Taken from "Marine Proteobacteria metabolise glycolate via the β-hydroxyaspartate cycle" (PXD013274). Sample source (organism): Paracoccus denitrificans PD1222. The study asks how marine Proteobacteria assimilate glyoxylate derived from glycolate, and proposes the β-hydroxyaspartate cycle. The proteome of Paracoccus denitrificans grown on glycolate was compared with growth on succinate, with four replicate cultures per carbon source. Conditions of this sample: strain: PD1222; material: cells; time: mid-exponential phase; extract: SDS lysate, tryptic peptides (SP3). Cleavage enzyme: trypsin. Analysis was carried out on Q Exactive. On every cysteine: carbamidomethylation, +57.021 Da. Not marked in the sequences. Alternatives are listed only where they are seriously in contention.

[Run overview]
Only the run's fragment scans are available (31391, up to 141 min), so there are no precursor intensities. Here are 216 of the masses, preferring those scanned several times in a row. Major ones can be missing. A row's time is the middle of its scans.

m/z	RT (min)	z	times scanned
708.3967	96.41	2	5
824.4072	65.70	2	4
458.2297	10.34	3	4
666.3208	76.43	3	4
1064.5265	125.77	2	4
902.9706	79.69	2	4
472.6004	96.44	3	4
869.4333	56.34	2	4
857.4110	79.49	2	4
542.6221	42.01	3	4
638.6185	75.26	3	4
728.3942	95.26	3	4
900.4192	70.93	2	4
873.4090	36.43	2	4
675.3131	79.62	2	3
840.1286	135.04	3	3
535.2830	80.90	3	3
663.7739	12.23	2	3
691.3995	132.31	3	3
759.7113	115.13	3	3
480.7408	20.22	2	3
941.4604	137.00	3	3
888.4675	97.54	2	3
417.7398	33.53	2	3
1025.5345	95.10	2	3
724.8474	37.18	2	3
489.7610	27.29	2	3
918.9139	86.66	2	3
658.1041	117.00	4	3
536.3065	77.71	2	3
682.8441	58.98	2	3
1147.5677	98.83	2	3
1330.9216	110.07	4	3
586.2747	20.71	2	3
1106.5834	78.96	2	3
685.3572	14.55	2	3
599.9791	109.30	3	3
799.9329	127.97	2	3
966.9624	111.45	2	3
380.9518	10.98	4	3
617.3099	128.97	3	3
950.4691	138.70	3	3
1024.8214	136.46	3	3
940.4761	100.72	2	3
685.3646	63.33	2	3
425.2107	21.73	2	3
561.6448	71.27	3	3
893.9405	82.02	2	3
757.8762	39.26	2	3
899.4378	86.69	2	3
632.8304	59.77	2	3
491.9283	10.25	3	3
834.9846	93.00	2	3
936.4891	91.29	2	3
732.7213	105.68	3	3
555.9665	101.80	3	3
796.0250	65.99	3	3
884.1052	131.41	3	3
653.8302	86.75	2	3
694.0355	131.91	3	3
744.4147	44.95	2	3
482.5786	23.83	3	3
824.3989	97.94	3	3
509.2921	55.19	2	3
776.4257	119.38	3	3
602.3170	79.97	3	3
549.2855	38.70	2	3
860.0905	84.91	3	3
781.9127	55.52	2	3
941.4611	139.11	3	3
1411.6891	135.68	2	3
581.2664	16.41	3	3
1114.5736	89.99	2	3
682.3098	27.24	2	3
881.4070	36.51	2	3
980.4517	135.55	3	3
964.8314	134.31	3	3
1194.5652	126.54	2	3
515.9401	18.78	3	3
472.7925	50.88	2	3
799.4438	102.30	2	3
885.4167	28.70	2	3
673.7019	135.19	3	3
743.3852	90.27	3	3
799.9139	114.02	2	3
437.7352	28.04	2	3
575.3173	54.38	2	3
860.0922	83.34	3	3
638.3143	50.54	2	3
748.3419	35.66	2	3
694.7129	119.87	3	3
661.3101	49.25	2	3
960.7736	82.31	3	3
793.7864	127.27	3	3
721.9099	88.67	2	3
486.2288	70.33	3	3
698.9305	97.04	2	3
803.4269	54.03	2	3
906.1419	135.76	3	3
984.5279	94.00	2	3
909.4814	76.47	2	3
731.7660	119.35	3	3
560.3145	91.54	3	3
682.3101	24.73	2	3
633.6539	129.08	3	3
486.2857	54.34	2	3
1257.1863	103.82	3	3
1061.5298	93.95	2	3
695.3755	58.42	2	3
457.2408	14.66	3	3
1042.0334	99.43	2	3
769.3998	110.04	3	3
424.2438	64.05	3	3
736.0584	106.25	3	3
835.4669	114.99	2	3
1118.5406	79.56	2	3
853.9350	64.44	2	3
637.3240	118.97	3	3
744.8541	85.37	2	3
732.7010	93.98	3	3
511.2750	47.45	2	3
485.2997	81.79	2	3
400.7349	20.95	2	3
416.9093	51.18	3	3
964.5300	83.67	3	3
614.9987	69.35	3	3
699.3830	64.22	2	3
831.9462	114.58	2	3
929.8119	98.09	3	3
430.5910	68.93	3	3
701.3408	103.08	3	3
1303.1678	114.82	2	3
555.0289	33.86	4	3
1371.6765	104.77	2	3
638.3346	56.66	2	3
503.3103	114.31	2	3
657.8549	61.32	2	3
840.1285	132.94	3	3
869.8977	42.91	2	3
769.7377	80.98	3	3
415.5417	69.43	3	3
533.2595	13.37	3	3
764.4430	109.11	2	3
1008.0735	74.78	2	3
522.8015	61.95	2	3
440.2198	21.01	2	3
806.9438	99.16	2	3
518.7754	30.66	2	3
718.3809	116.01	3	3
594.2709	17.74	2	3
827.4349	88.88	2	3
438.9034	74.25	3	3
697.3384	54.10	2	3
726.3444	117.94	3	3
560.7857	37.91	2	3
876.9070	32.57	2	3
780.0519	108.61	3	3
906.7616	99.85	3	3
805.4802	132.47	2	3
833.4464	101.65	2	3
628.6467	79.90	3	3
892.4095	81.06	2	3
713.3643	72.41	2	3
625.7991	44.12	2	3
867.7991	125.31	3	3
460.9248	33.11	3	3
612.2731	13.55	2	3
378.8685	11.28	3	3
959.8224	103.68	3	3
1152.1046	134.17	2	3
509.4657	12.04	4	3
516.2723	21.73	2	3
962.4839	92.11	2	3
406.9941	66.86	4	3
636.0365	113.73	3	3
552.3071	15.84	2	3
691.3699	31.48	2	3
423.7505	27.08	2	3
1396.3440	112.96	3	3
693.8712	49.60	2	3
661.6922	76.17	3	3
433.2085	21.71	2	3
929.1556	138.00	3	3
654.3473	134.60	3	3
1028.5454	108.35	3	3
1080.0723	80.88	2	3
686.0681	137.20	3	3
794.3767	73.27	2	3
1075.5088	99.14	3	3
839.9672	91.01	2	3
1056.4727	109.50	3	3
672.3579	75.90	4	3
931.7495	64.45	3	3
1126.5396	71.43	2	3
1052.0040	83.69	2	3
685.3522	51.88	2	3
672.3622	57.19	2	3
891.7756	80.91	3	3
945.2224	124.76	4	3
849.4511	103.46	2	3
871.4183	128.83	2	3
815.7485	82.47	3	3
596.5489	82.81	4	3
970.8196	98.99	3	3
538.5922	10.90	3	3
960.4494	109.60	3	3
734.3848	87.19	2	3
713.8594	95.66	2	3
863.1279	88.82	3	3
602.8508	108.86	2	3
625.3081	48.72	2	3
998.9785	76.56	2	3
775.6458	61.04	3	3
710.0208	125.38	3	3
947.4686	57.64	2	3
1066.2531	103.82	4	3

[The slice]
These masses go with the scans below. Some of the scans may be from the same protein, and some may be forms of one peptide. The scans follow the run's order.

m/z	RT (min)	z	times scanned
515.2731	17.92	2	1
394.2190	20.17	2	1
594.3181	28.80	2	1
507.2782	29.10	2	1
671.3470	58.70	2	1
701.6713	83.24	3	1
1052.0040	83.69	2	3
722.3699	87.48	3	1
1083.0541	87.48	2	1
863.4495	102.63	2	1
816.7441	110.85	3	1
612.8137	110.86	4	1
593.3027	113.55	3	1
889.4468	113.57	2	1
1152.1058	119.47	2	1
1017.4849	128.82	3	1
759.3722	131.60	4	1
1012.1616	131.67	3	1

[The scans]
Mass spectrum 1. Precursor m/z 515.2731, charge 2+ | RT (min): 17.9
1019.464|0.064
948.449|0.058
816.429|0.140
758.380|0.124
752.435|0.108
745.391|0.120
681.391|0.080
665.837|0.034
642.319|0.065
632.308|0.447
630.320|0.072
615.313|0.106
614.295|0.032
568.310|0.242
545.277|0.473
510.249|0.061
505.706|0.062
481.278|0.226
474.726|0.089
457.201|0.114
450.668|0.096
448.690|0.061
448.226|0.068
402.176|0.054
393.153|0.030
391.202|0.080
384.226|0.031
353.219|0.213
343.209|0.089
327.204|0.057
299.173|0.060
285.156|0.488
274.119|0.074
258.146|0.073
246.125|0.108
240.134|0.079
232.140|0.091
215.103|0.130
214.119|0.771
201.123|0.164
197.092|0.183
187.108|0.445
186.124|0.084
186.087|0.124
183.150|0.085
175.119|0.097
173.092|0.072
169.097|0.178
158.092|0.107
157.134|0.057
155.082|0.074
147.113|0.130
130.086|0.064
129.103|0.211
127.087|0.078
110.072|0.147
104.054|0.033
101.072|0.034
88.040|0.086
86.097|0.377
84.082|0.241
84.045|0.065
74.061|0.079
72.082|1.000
Peak assignments:
72.082 → imm. V
84.082 → imm. K-NH3
86.097 → imm. L/I
104.054 → imm. M
127.087 → internal PG-CO
129.103 → y1-H2O
130.086 → y1-NH3
147.113 → y1
155.082 → internal PG
158.092 → internal NA-CO
186.087 → internal NA
186.124 → a2
197.092 → b2-NH3
201.123 → internal IS
214.119 → b2
285.156 → b3
299.173 → internal NAI
327.204 → y3-CH4SO
384.226 → y4-CH4SO
391.202 → y3
448.226 → y4
481.278 → y5-CH4SO
545.277 → y5
568.310 → y6-CH4SO
614.295 → y6-H2O
632.308 → y6
681.391 → y7-CH4SO
745.391 → y7
752.435 → y8-CH4SO
816.429 → y8
Potential peptides:
1. VNAISPGPM[Oxidation]K (0.99)
Protein: Enoyl-[acyl-carrier-protein] reductase [NADH] (Pden_1651, A1B2K4)

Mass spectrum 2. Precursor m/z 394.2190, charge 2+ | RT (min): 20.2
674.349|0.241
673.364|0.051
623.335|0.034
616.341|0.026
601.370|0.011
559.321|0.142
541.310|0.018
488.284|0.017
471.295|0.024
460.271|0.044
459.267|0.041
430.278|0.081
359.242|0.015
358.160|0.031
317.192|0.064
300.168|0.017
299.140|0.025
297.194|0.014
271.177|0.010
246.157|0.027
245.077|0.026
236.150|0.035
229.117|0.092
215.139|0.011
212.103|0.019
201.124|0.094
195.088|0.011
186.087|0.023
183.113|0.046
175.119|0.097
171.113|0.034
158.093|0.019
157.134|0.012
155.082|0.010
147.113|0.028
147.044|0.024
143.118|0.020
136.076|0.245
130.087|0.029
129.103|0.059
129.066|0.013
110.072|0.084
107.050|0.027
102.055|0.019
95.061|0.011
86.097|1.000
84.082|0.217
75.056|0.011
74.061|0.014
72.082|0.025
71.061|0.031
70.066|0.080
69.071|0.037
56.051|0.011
Peak assignments:
86.097 → imm. L/I
102.055 → imm. E
158.093 → y1-NH3
175.119 → y1
201.124 → a2
229.117 → b2
245.077 → internal DE
246.157 → y2
300.168 → y3-NH3
317.192 → y3
358.160 → b3
430.278 → y4
541.310 → y5-H2O
559.321 → y5
674.349 → y6
Potential peptides:
1. IDELAAR (0.90)

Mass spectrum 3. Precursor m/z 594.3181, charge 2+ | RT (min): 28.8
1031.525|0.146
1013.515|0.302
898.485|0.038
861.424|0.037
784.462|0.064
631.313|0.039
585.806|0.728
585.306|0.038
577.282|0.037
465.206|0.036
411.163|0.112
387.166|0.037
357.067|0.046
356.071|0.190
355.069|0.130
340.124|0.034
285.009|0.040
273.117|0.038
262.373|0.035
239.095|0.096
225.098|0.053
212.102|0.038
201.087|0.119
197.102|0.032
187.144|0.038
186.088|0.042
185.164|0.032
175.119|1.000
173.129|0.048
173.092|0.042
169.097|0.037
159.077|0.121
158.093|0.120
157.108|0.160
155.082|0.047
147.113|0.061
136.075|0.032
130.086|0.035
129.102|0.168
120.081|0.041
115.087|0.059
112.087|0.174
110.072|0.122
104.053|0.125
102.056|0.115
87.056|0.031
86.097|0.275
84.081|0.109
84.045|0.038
Peak assignments:
86.097 → imm. L/I
87.056 → imm. N
104.053 → imm. M
112.087 → imm. R-NH3
157.108 → y1-H2O
158.093 → y1-NH3
175.119 → y1
186.088 → internal AN
197.102 → b2-NH3
273.117 → y2-NH3
387.166 → y3-NH3
585.306 → p-H2O++
585.806 → p-NH3++
631.313 → y6
784.462 → b8
861.424 → y8
898.485 → b9
1013.515 → b10
1031.525 → y10
Potential peptides:
1. RGLVMGVANDR (0.99)
Protein: Enoyl-[acyl-carrier-protein] reductase [NADH] (Pden_1651, A1B2K4)

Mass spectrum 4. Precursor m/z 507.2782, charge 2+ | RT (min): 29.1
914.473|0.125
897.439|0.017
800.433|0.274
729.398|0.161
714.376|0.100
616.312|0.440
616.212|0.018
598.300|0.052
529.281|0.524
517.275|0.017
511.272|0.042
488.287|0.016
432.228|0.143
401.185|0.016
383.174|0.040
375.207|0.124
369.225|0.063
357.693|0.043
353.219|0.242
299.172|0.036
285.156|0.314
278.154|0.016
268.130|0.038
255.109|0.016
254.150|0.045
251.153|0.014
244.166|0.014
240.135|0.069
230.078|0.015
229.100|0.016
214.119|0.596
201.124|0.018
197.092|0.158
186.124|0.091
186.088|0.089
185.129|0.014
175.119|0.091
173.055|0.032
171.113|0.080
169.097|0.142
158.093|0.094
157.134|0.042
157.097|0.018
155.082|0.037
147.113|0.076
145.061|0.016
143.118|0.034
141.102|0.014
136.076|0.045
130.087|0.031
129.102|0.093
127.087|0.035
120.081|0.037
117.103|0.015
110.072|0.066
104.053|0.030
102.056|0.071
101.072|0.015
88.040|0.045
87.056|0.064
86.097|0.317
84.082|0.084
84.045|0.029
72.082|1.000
Relative to scan 1, this peptide measures about 15.99 Da lighter. The peaks in common include that scan's b2, b3 and y1. Moved by the same mass: scan 1's y3 to 375.207, y4 to 432.228, y5 to 529.281, y6 to 616.312, y7 to 729.398.
Peak assignments:
72.082 → imm. V
84.082 → imm. K-NH3
86.097 → imm. L/I
87.056 → imm. N
104.053 → imm. M
127.087 → internal PG-CO
129.102 → y1-H2O
130.087 → y1-NH3
147.113 → y1
155.082 → internal PG
157.134 → internal AI-CO
158.093 → internal NA-CO
185.129 → internal AI
186.088 → internal NA
186.124 → a2
197.092 → b2-NH3
201.124 → internal IS
214.119 → b2
229.100 → internal PM
268.130 → b3-NH3
278.154 → y2
285.156 → b3
299.172 → internal NAI
375.207 → y3
383.174 → internal PGPM
432.228 → y4
529.281 → y5
598.300 → y6-H2O
616.312 → y6
729.398 → y7
800.433 → y8
914.473 → y9
Potential peptides:
1. VNAISPGPMK (0.99)
Protein: Enoyl-[acyl-carrier-protein] reductase [NADH] (Pden_1651, A1B2K4)

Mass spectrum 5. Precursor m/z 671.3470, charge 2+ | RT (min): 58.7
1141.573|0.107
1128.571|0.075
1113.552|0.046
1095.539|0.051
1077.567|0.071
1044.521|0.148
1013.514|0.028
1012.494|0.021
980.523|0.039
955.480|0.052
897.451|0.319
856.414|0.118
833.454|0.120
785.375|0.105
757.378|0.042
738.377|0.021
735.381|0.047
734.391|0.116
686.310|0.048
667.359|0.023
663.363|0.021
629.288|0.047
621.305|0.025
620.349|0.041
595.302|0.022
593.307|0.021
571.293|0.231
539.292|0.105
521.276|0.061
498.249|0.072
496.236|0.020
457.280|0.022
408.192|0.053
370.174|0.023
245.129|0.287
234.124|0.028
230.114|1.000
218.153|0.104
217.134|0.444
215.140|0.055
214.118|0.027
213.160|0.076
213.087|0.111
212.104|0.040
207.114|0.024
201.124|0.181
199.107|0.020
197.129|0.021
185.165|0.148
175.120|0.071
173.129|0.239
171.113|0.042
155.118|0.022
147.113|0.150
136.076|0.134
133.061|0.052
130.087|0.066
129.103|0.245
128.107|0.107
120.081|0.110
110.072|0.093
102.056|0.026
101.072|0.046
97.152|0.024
Peak assignments:
120.081 → imm. F
129.103 → y1-H2O
130.087 → y1-NH3
136.076 → imm. Y
147.113 → y1
173.129 → a2
201.124 → b2
218.153 → y2
408.192 → internal PFY
457.280 → y5-CH4SO
521.276 → y5
539.292 → y10-CH4SO++
571.293 → y10++
620.349 → y6
621.305 → internal PFYNV
734.391 → y7
833.454 → y8-CH4SO
897.451 → y8
980.523 → y9-CH4SO
1044.521 → y9
1141.573 → y10
Potential peptides:
1. VTPFYNVM[Oxidation]GVAK (0.99)
Protein: Enoyl-[acyl-carrier-protein] reductase [NADH] (Pden_1651, A1B2K4)

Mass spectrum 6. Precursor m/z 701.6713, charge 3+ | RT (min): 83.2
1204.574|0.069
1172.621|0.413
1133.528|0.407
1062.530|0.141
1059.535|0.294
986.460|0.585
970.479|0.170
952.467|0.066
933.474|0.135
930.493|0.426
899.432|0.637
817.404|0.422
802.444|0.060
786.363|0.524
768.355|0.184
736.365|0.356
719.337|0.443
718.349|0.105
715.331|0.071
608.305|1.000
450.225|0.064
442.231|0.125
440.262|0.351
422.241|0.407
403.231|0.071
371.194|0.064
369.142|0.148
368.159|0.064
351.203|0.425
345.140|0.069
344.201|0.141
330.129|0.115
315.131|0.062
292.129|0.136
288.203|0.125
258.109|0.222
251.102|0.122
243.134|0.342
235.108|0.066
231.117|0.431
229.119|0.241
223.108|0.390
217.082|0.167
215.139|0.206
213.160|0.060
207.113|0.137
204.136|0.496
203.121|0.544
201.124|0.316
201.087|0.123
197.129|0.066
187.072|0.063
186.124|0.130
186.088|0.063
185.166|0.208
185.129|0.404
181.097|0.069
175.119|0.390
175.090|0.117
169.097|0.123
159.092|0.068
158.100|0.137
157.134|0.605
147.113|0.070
Peak assignments:
147.113 → y1
157.134 → a2
185.129 → b2
186.088 → internal QG
186.124 → y2-H2O
187.072 → internal GE
201.087 → internal AE
201.124 → internal LS
204.136 → y2
207.113 → internal FS-CO
215.139 → internal EL-CO
217.082 → internal SE
223.108 → internal SY-CO
235.108 → internal FS
243.134 → internal EL
251.102 → internal SY
258.109 → internal EQ
292.129 → internal YQ
315.131 → internal EQG
345.140 → internal SEQ
351.203 → y3
371.194 → internal GAEL
422.241 → y4
608.305 → y6
715.331 → y13-NH3++
718.349 → y7-H2O
719.337 → y7-NH3
736.365 → y7
768.355 → b8-H2O
786.363 → b8
952.467 → b10-H2O
970.479 → b10
986.460 → y9
1133.528 → y10
Potential peptides:
1. ALSEQGAELAFSYQGEAFGK (0.99)
Protein: Enoyl-[acyl-carrier-protein] reductase [NADH] (Pden_1651, A1B2K4)

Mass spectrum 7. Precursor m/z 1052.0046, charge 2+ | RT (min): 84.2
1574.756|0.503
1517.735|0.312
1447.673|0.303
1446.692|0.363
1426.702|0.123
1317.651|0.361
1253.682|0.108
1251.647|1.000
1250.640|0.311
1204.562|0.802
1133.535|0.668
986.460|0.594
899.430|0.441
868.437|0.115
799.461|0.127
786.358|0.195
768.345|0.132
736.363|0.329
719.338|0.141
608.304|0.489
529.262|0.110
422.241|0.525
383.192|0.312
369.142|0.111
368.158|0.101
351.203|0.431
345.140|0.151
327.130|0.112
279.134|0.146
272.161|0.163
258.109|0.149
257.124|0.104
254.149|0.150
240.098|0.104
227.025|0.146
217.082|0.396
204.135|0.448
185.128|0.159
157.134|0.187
Same neutral mass as scan 6, in a different charge state. Shared peaks include scan 6's b8, y2, y3, y4, y6, y7, y9 and y10.
Peak assignments:
157.134 → a2
185.128 → b2
204.135 → y2
217.082 → internal SE
240.098 → internal EQ-H2O
254.149 → b3-H2O
257.124 → internal QGA
258.109 → internal EQ
272.161 → b3
327.130 → internal SEQ-H2O
345.140 → internal SEQ
351.203 → y3
383.192 → b4-H2O
422.241 → y4
529.262 → b5
608.304 → y6
719.338 → y7-NH3
736.363 → y7
768.345 → b8-H2O
786.358 → b8
986.460 → y9
1133.535 → y10
1317.651 → y12
1446.692 → y13
1517.735 → y14
1574.756 → y15
Potential peptides:
1. ALSEQGAELAFSYQGEAFGK (0.99)
Protein: Enoyl-[acyl-carrier-protein] reductase [NADH] (Pden_1651, A1B2K4)

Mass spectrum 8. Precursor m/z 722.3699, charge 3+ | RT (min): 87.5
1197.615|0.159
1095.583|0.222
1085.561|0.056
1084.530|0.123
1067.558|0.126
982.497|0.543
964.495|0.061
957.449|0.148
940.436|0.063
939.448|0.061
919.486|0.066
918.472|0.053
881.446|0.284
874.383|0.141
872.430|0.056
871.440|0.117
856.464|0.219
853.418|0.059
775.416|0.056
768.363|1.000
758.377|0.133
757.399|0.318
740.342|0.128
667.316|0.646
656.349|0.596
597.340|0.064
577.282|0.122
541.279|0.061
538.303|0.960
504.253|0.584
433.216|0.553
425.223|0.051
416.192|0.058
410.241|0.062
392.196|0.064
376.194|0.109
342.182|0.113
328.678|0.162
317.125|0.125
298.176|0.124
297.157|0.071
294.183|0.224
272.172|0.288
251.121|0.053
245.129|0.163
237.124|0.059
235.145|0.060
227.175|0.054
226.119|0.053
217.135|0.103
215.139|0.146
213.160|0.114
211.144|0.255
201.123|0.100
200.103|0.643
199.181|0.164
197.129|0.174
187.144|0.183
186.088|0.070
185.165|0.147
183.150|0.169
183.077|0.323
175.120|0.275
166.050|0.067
Peak assignments:
175.120 → y1
183.077 → b2-NH3
183.150 → internal PL-CO
187.144 → internal IT-CO
197.129 → internal IT-H2O
199.181 → internal II-CO
200.103 → b2
201.123 → internal SI
211.144 → internal PL
215.139 → internal IT
226.119 → internal QP
227.175 → internal II
297.157 → b3
376.194 → y3
410.241 → b4
416.192 → y4-NH3
433.216 → y4
504.253 → y5
541.279 → b5
667.316 → y6
768.363 → y7
881.446 → y8
957.449 → b10
964.495 → y9-H2O
982.497 → y9
1095.583 → y10
Potential peptides:
1. AQPLMTNGGSIITLTYAGSNR (0.99)
Protein: Enoyl-[acyl-carrier-protein] reductase [NADH] (Pden_1651, A1B2K4)

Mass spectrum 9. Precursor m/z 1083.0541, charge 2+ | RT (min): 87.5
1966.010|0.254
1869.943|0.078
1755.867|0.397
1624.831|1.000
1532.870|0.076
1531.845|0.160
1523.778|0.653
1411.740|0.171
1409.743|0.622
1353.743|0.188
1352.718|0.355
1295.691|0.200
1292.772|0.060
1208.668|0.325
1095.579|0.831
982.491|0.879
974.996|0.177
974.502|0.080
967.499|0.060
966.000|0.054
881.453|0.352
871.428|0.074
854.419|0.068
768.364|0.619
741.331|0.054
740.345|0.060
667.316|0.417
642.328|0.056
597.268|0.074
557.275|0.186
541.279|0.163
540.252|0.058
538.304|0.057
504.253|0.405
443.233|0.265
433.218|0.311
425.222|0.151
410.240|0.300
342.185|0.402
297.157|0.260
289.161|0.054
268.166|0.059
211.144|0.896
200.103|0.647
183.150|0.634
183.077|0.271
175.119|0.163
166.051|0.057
The same neutral mass as scan 8, at another charge and at about the same time. Shared peaks include that scan's y1, y4, y5, y6, y7, y8, y9 and y10.
Peak assignments:
175.119 → y1
183.077 → b2-NH3
183.150 → internal PL-CO
200.103 → b2
211.144 → internal PL
289.161 → y2
297.157 → b3
342.185 → internal PLM
410.240 → b4
433.218 → y4
443.233 → internal PLMT
504.253 → y5
541.279 → b5
557.275 → internal PLMTN
642.328 → b6
667.316 → y6
768.364 → y7
881.453 → y8
974.502 → y19-H2O++
974.996 → y19-NH3++
982.491 → y9
1095.579 → y10
1208.668 → y11
1295.691 → y12
1352.718 → y13
1409.743 → y14
1523.778 → y15
1624.831 → y16
1755.867 → y17
1966.010 → y19
Potential peptides:
1. AQPLMTNGGSIITLTYAGSNR (0.99)
Protein: Enoyl-[acyl-carrier-protein] reductase [NADH] (Pden_1651, A1B2K4)

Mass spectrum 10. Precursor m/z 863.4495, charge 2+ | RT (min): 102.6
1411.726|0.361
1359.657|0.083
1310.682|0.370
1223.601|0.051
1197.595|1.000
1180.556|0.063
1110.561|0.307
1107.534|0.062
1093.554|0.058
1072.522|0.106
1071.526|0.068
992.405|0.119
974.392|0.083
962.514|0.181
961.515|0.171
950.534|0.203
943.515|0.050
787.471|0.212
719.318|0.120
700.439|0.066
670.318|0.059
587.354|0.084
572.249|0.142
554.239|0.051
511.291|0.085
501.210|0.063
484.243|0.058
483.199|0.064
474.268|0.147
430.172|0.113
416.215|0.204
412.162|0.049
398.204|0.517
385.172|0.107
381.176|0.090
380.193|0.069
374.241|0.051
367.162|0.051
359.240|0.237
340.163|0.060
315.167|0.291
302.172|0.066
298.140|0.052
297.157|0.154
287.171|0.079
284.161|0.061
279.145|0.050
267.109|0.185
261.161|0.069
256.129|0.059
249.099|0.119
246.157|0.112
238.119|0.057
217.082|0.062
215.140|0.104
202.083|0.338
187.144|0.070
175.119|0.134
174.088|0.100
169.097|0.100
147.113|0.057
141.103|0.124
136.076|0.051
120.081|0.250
Peak assignments:
136.076 → imm. Y
174.088 → a2
175.119 → y1
187.144 → internal LT-CO
202.083 → b2
215.140 → internal LT
246.157 → y2
284.161 → internal SLT-H2O
287.171 → a3
297.157 → b3-H2O
298.140 → b3-NH3
302.172 → internal SLT
315.167 → b3
359.240 → y3
398.204 → b4-H2O
416.215 → b4
474.268 → y4
511.291 → b5-H2O
587.354 → y5
700.439 → y6
787.471 → y7
950.534 → y8
1110.561 → y9
1197.595 → y10
1310.682 → y11
1411.726 → y12
Potential peptides:
1. NSLTISCYSLIDLAR (0.99)
Protein: Enoyl-[acyl-carrier-protein] reductase [NADH] (Pden_1651, A1B2K4)
Probably mixed in: EHYAAFESGLQAPASEVWLHEMPGGQFTNLK, charge 4, m/z 861.91; its peaks: y1 147.113, b2 267.109, y3 374.241, b3 430.172, b4 501.210, b5 572.249, b6 719.318, y9 961.515

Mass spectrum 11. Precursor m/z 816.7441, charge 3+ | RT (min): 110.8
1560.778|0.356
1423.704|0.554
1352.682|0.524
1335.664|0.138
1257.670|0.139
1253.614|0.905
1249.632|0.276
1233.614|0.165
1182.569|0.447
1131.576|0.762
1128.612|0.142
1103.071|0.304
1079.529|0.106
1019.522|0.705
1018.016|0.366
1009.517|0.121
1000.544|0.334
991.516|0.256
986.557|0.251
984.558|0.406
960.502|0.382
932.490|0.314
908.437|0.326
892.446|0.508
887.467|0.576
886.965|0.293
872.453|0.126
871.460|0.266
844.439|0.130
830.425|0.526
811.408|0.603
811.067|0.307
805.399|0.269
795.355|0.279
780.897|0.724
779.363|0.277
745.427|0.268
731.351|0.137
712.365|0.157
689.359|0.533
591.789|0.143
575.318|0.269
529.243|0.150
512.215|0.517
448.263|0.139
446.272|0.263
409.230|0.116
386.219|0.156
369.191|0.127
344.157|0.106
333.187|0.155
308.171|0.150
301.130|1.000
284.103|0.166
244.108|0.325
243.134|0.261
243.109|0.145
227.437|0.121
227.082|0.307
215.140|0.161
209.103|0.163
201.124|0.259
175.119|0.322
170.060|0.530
Peak assignments:
175.119 → y1
209.103 → internal HA
215.140 → internal LT
243.134 → internal EL
244.108 → b2
301.130 → b3
308.171 → internal VHA
333.187 → y3
409.230 → y7++
446.272 → y4
529.243 → b5
575.318 → y5
591.789 → y10++
689.359 → y6
712.365 → y13++
780.897 → y14++
811.067 → p-NH3+++
811.408 → p-NH3+++ 13C
830.425 → y15++
886.965 → y16++
887.467 → y16++ 13C
932.490 → y8
960.502 → y17++
1009.517 → y18-NH3++
1018.016 → y18++
1019.522 → y9
1103.071 → y20++
1131.576 → y21++
1182.569 → y10
1253.614 → y11
1335.664 → y12-NH3
1352.682 → y12
1423.704 → y13
1560.778 → y14
Potential peptides:
1. WGGLDFLVHAVAYSDKNELTGR (0.90)
Protein: Enoyl-[acyl-carrier-protein] reductase [NADH] (Pden_1651, A1B2K4)

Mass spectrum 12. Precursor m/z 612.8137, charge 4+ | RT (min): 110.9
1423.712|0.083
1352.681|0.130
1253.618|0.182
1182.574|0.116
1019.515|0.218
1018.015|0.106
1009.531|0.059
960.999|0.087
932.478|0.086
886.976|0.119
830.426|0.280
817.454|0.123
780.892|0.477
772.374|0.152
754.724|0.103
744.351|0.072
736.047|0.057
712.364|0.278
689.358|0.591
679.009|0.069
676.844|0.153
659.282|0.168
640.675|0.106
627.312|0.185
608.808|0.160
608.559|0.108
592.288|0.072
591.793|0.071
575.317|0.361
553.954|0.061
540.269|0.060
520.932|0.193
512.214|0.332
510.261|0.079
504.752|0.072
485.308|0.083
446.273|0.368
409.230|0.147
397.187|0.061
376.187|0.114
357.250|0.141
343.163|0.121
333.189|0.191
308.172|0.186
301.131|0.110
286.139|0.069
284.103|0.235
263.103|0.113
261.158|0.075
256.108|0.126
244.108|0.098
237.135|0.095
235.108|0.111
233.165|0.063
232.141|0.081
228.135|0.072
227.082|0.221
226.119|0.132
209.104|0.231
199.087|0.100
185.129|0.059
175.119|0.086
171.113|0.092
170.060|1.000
The same neutral mass as scan 11, in a different charge state and at about the same time. Recurring here: that scan's y11, y12, y13, y13++, y14++, y15++, y16++ and y18++.
Peak assignments:
171.113 → internal GL
175.119 → y1
209.104 → internal HA
228.135 → internal GGL
232.141 → y2
233.165 → internal FL-CO
235.108 → internal AY
237.135 → internal VH
244.108 → b2
261.158 → internal FL
263.103 → internal DF
286.139 → internal GLD
301.131 → b3
308.172 → internal VHA
333.189 → y3
343.163 → internal GGLD
376.187 → internal LDF
409.230 → y7++
446.273 → y4
510.261 → y9++
520.932 → y14+++
553.954 → y15+++
575.317 → y5
591.793 → y10++
608.559 → p-NH3++++
608.808 → p-NH3++++ 13C
627.312 → y11++
640.675 → y17+++
676.844 → y12++
679.009 → y18+++
689.358 → y6
712.364 → y13++
754.724 → y21+++
772.374 → y14-NH3++
780.892 → y14++
817.454 → y7
830.426 → y15++
886.976 → y16++
932.478 → y8
1018.015 → y18++
1019.515 → y9
1182.574 → y10
1253.618 → y11
1352.681 → y12
1423.712 → y13
Potential peptides:
1. WGGLDFLVHAVAYSDKNELTGR (0.99)
Protein: Enoyl-[acyl-carrier-protein] reductase [NADH] (Pden_1651, A1B2K4)

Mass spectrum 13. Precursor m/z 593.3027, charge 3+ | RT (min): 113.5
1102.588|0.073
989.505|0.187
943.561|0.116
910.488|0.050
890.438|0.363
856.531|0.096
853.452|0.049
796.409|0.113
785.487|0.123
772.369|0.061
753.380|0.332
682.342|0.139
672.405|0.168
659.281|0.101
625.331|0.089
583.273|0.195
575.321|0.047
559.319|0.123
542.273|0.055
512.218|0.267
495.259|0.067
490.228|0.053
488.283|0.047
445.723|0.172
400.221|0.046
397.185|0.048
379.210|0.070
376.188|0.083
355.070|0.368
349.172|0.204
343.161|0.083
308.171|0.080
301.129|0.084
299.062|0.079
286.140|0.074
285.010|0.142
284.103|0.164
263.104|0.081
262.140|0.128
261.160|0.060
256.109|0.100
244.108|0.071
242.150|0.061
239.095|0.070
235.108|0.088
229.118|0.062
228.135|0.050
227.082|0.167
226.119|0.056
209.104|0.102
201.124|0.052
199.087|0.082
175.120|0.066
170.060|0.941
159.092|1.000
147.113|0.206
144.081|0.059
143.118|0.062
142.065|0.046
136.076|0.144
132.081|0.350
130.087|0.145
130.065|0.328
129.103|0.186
Against scan 11, this peptide measures about 670.32 Da lighter. The peaks in common include that scan's b2 and b3. Moved by the same mass, divided by the ion's charge: scan 11's y12 to 682.342 (y6 here), y13 to 753.380 (y7 here), y14 to 890.438 (y8 here), y15++ to 495.259 (y9++ here), y17++ to 625.331 (y11++ here).
Peak assignments:
129.103 → y1-H2O
130.087 → y1-NH3
136.076 → imm. Y
147.113 → y1
159.092 → imm. W
228.135 → internal GGL
242.150 → internal AVA
244.108 → b2
262.140 → y2
286.140 → internal GLD
301.129 → b3
308.171 → internal VHA
343.161 → internal GGLD
349.172 → y3
376.188 → internal LDF
379.210 → internal HAVA
445.723 → y8++
495.259 → y9++
583.273 → y5
625.331 → y11++
682.342 → y6
753.380 → y7
796.409 → y15++
890.438 → y8
989.505 → y9
1102.588 → y10
Potential peptides:
1. WGGLDFLVHAVAYSDK (0.99)
Protein: Enoyl-[acyl-carrier-protein] reductase [NADH] (Pden_1651, A1B2K4)

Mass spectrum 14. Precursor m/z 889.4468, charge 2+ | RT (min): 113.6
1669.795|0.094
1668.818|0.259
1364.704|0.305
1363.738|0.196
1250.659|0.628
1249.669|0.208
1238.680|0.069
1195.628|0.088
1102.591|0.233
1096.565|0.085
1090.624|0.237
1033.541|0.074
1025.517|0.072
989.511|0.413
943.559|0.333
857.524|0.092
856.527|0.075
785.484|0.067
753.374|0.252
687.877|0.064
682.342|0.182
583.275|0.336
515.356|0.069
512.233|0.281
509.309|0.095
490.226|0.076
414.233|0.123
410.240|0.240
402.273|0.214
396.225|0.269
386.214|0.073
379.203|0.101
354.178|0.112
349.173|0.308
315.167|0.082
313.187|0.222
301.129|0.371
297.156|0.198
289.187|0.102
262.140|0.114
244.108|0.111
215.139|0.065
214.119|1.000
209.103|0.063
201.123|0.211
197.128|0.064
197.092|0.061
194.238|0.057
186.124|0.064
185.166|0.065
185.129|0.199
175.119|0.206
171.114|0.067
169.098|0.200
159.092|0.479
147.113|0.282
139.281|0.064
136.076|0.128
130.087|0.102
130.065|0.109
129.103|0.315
The same neutral mass as scan 13, in a different charge state and at about the same time. Shared peaks include that scan's y1, y2, y3, y5, y6, y7, y9 and y10.
Peak assignments:
129.103 → y1-H2O
130.087 → y1-NH3
136.076 → imm. Y
147.113 → y1
159.092 → imm. W
244.108 → b2
262.140 → y2
301.129 → b3
349.173 → y3
512.233 → y4
583.275 → y5
682.342 → y6
753.374 → y7
989.511 → y9
1025.517 → b9
1096.565 → b10
1102.591 → y10
1195.628 → b11
1249.669 → y11
1364.704 → y12
Potential peptides:
1. WGGLDFLVHAVAYSDK (0.99)
Protein: Enoyl-[acyl-carrier-protein] reductase [NADH] (Pden_1651, A1B2K4)
Probably mixed in: VNVTLCFSAAQAILAAK, charge 2, m/z 888.99; its peaks: b2 214.119, y3 289.187, b3 313.187, y4 402.273, b4 414.233, y5 515.356, y8 785.484, y9 856.527, y10 943.559, y11 1090.624, y12 1250.659, y13 1363.738

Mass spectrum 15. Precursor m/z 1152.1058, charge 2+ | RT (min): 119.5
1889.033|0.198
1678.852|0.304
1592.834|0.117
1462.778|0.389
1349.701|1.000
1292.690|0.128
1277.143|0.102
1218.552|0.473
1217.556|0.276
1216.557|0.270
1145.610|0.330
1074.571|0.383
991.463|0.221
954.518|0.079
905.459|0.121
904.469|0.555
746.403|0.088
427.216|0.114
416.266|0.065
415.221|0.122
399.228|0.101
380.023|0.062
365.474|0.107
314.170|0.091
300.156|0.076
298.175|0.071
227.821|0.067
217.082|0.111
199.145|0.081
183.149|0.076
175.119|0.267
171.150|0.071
Peak assignments:
171.150 → a2
175.119 → y1
199.145 → b2
217.082 → internal DT
298.175 → internal PIS
300.156 → internal EIG
314.170 → b3
399.228 → y4-NH3
415.221 → b4
416.266 → y4
427.216 → internal DTPI
746.403 → y8
904.469 → y10
954.518 → b9
1074.571 → y12
1145.610 → y13
1292.690 → y14
1349.701 → y15
1462.778 → y16
1678.852 → y18
Potential peptides:
1. VVDTPISEIGFAGIGTGAAMAGLR (0.90)

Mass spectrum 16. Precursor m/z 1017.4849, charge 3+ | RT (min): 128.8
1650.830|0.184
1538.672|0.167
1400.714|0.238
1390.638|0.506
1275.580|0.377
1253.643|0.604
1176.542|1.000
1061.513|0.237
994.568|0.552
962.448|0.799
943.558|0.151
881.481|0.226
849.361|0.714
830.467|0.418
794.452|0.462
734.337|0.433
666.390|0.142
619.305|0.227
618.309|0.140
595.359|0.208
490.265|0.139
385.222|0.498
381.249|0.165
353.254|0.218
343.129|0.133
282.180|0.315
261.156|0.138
Peak assignments:
282.180 → internal PLA
385.222 → b3
490.265 → y4
595.359 → b5
619.305 → y5
666.390 → b6
734.337 → y6
794.452 → b7
849.361 → y7
881.481 → b8
962.448 → y8
994.568 → b9
1061.513 → y9
1176.542 → y10
1253.643 → b12
1390.638 → y12
1400.714 → b13
Potential peptides:
1. RVEPLAQSLGSDFLM[Oxidation]DVDVLDDESLDR (0.90)
Protein: Enoyl-[acyl-carrier-protein] reductase [NADH] (Pden_1651, A1B2K4)

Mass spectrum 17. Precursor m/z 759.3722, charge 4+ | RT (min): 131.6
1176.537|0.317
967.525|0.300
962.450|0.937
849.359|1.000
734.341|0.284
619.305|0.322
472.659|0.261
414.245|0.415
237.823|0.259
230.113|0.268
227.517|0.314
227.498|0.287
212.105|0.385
Against scan 16, this peptide measures about 15.97 Da lighter. The peaks in common include scan 16's y5, y6, y7, y8 and y10.
Peak assignments:
619.305 → y5
734.341 → y6
849.359 → y7
962.450 → y8
1176.537 → y10
Potential peptides:
1. RVEPLAQSLGSDFLMDVDVLDDESLDR (0.60)
2. something unlisted (0.40)
Protein: Enoyl-[acyl-carrier-protein] reductase [NADH] (Pden_1651, A1B2K4), if the peptide is right

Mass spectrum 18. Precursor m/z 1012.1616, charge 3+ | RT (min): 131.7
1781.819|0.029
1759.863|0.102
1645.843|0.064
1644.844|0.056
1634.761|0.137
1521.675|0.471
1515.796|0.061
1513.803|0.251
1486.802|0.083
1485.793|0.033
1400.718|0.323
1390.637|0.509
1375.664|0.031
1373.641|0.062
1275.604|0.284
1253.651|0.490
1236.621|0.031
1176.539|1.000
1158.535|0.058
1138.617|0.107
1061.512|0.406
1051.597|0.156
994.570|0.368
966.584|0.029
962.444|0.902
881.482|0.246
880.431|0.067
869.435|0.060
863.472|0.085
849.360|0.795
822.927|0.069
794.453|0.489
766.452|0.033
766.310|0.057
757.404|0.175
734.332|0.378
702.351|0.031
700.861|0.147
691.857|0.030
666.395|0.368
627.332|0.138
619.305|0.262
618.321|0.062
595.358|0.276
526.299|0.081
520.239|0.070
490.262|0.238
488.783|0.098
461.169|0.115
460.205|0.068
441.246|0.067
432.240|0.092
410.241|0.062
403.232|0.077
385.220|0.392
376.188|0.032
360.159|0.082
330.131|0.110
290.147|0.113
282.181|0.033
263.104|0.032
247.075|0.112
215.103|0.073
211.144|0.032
Compared with scan 16, the neutral mass is about 15.97 Da lighter. The peaks in common include scan 16's y4, y5, y6, y7, y8, y9, y10 and y12.
Peak assignments:
211.144 → internal PL
215.103 → internal DV
247.075 → internal MD
263.104 → internal DF
282.181 → internal PLA
290.147 → y2
330.131 → internal DVD
360.159 → internal LMD
376.188 → internal DFL
385.220 → b3
403.232 → y3
410.241 → internal PLAQ
432.240 → b8-H2O++
441.246 → b8++
461.169 → internal MDVD
488.783 → b9-H2O++
490.262 → y4
526.299 → b10++
595.358 → b5
618.321 → b12-H2O++
619.305 → y5
627.332 → b12++
666.395 → b6
691.857 → b13-H2O++
700.861 → b13++
734.332 → y6
757.404 → b14++
794.453 → b7
822.927 → b15++
849.360 → y7
863.472 → b8-H2O
880.431 → b16++
881.482 → b8
962.444 → y8
994.570 → b9
1051.597 → b10
1061.512 → y9
1138.617 → b11
1158.535 → y10-H2O
1176.539 → y10
1236.621 → b12-NH3
1253.651 → b12
1275.604 → y11
1390.637 → y12
1400.718 → b13
1513.803 → b14
1521.675 → y13
1634.761 → y14
1644.844 → b15
1645.843 → b15 13C
1759.863 → b16
1781.819 → y15
Potential peptides:
1. RVEPLAQSLGSDFLMDVDVLDDESLDR (0.99)
Protein: Enoyl-[acyl-carrier-protein] reductase [NADH] (Pden_1651, A1B2K4)

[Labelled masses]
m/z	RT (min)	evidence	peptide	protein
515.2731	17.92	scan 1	VNAISPGPM[Oxidation]K	Enoyl-[acyl-carrier-protein] reductase [NADH] (A1B2K4)
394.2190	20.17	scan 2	IDELAAR	-
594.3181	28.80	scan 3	RGLVMGVANDR	Enoyl-[acyl-carrier-protein] reductase [NADH] (A1B2K4)
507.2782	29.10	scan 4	VNAISPGPMK	Enoyl-[acyl-carrier-protein] reductase [NADH] (A1B2K4)
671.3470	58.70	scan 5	VTPFYNVM[Oxidation]GVAK	Enoyl-[acyl-carrier-protein] reductase [NADH] (A1B2K4)
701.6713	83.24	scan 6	ALSEQGAELAFSYQGEAFGK	Enoyl-[acyl-carrier-protein] reductase [NADH] (A1B2K4)
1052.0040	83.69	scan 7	ALSEQGAELAFSYQGEAFGK	Enoyl-[acyl-carrier-protein] reductase [NADH] (A1B2K4)
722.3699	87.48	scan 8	AQPLMTNGGSIITLTYAGSNR	Enoyl-[acyl-carrier-protein] reductase [NADH] (A1B2K4)
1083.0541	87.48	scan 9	AQPLMTNGGSIITLTYAGSNR	Enoyl-[acyl-carrier-protein] reductase [NADH] (A1B2K4)
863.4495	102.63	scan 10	NSLTISCYSLIDLAR	Enoyl-[acyl-carrier-protein] reductase [NADH] (A1B2K4)
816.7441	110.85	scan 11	WGGLDFLVHAVAYSDKNELTGR	Enoyl-[acyl-carrier-protein] reductase [NADH] (A1B2K4)
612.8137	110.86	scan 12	WGGLDFLVHAVAYSDKNELTGR	Enoyl-[acyl-carrier-protein] reductase [NADH] (A1B2K4)
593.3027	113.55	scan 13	WGGLDFLVHAVAYSDK	Enoyl-[acyl-carrier-protein] reductase [NADH] (A1B2K4)
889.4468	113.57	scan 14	WGGLDFLVHAVAYSDK	Enoyl-[acyl-carrier-protein] reductase [NADH] (A1B2K4)
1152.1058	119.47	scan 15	VVDTPISEIGFAGIGTGAAMAGLR	-
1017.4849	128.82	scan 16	RVEPLAQSLGSDFLM[Oxidation]DVDVLDDESLDR	Enoyl-[acyl-carrier-protein] reductase [NADH] (A1B2K4)
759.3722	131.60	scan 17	RVEPLAQSLGSDFLMDVDVLDDESLDR (uncertain)	Enoyl-[acyl-carrier-protein] reductase [NADH] (A1B2K4), if the peptide is right
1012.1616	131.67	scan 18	RVEPLAQSLGSDFLMDVDVLDDESLDR	Enoyl-[acyl-carrier-protein] reductase [NADH] (A1B2K4)

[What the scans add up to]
- Scans 1, 3, 4, 5, 6, 7, 8, 9, 10, 11, 12, 13, 14, 16 and 18: 9 peptides of Enoyl-[acyl-carrier-protein] reductase [NADH] (Pden_1651, A1B2K4). These scans cover residues 9-19, 28-74, 83-104, 115-129, 131-163 and 184-193 of its 262 residues. Scan 17 may belong here too.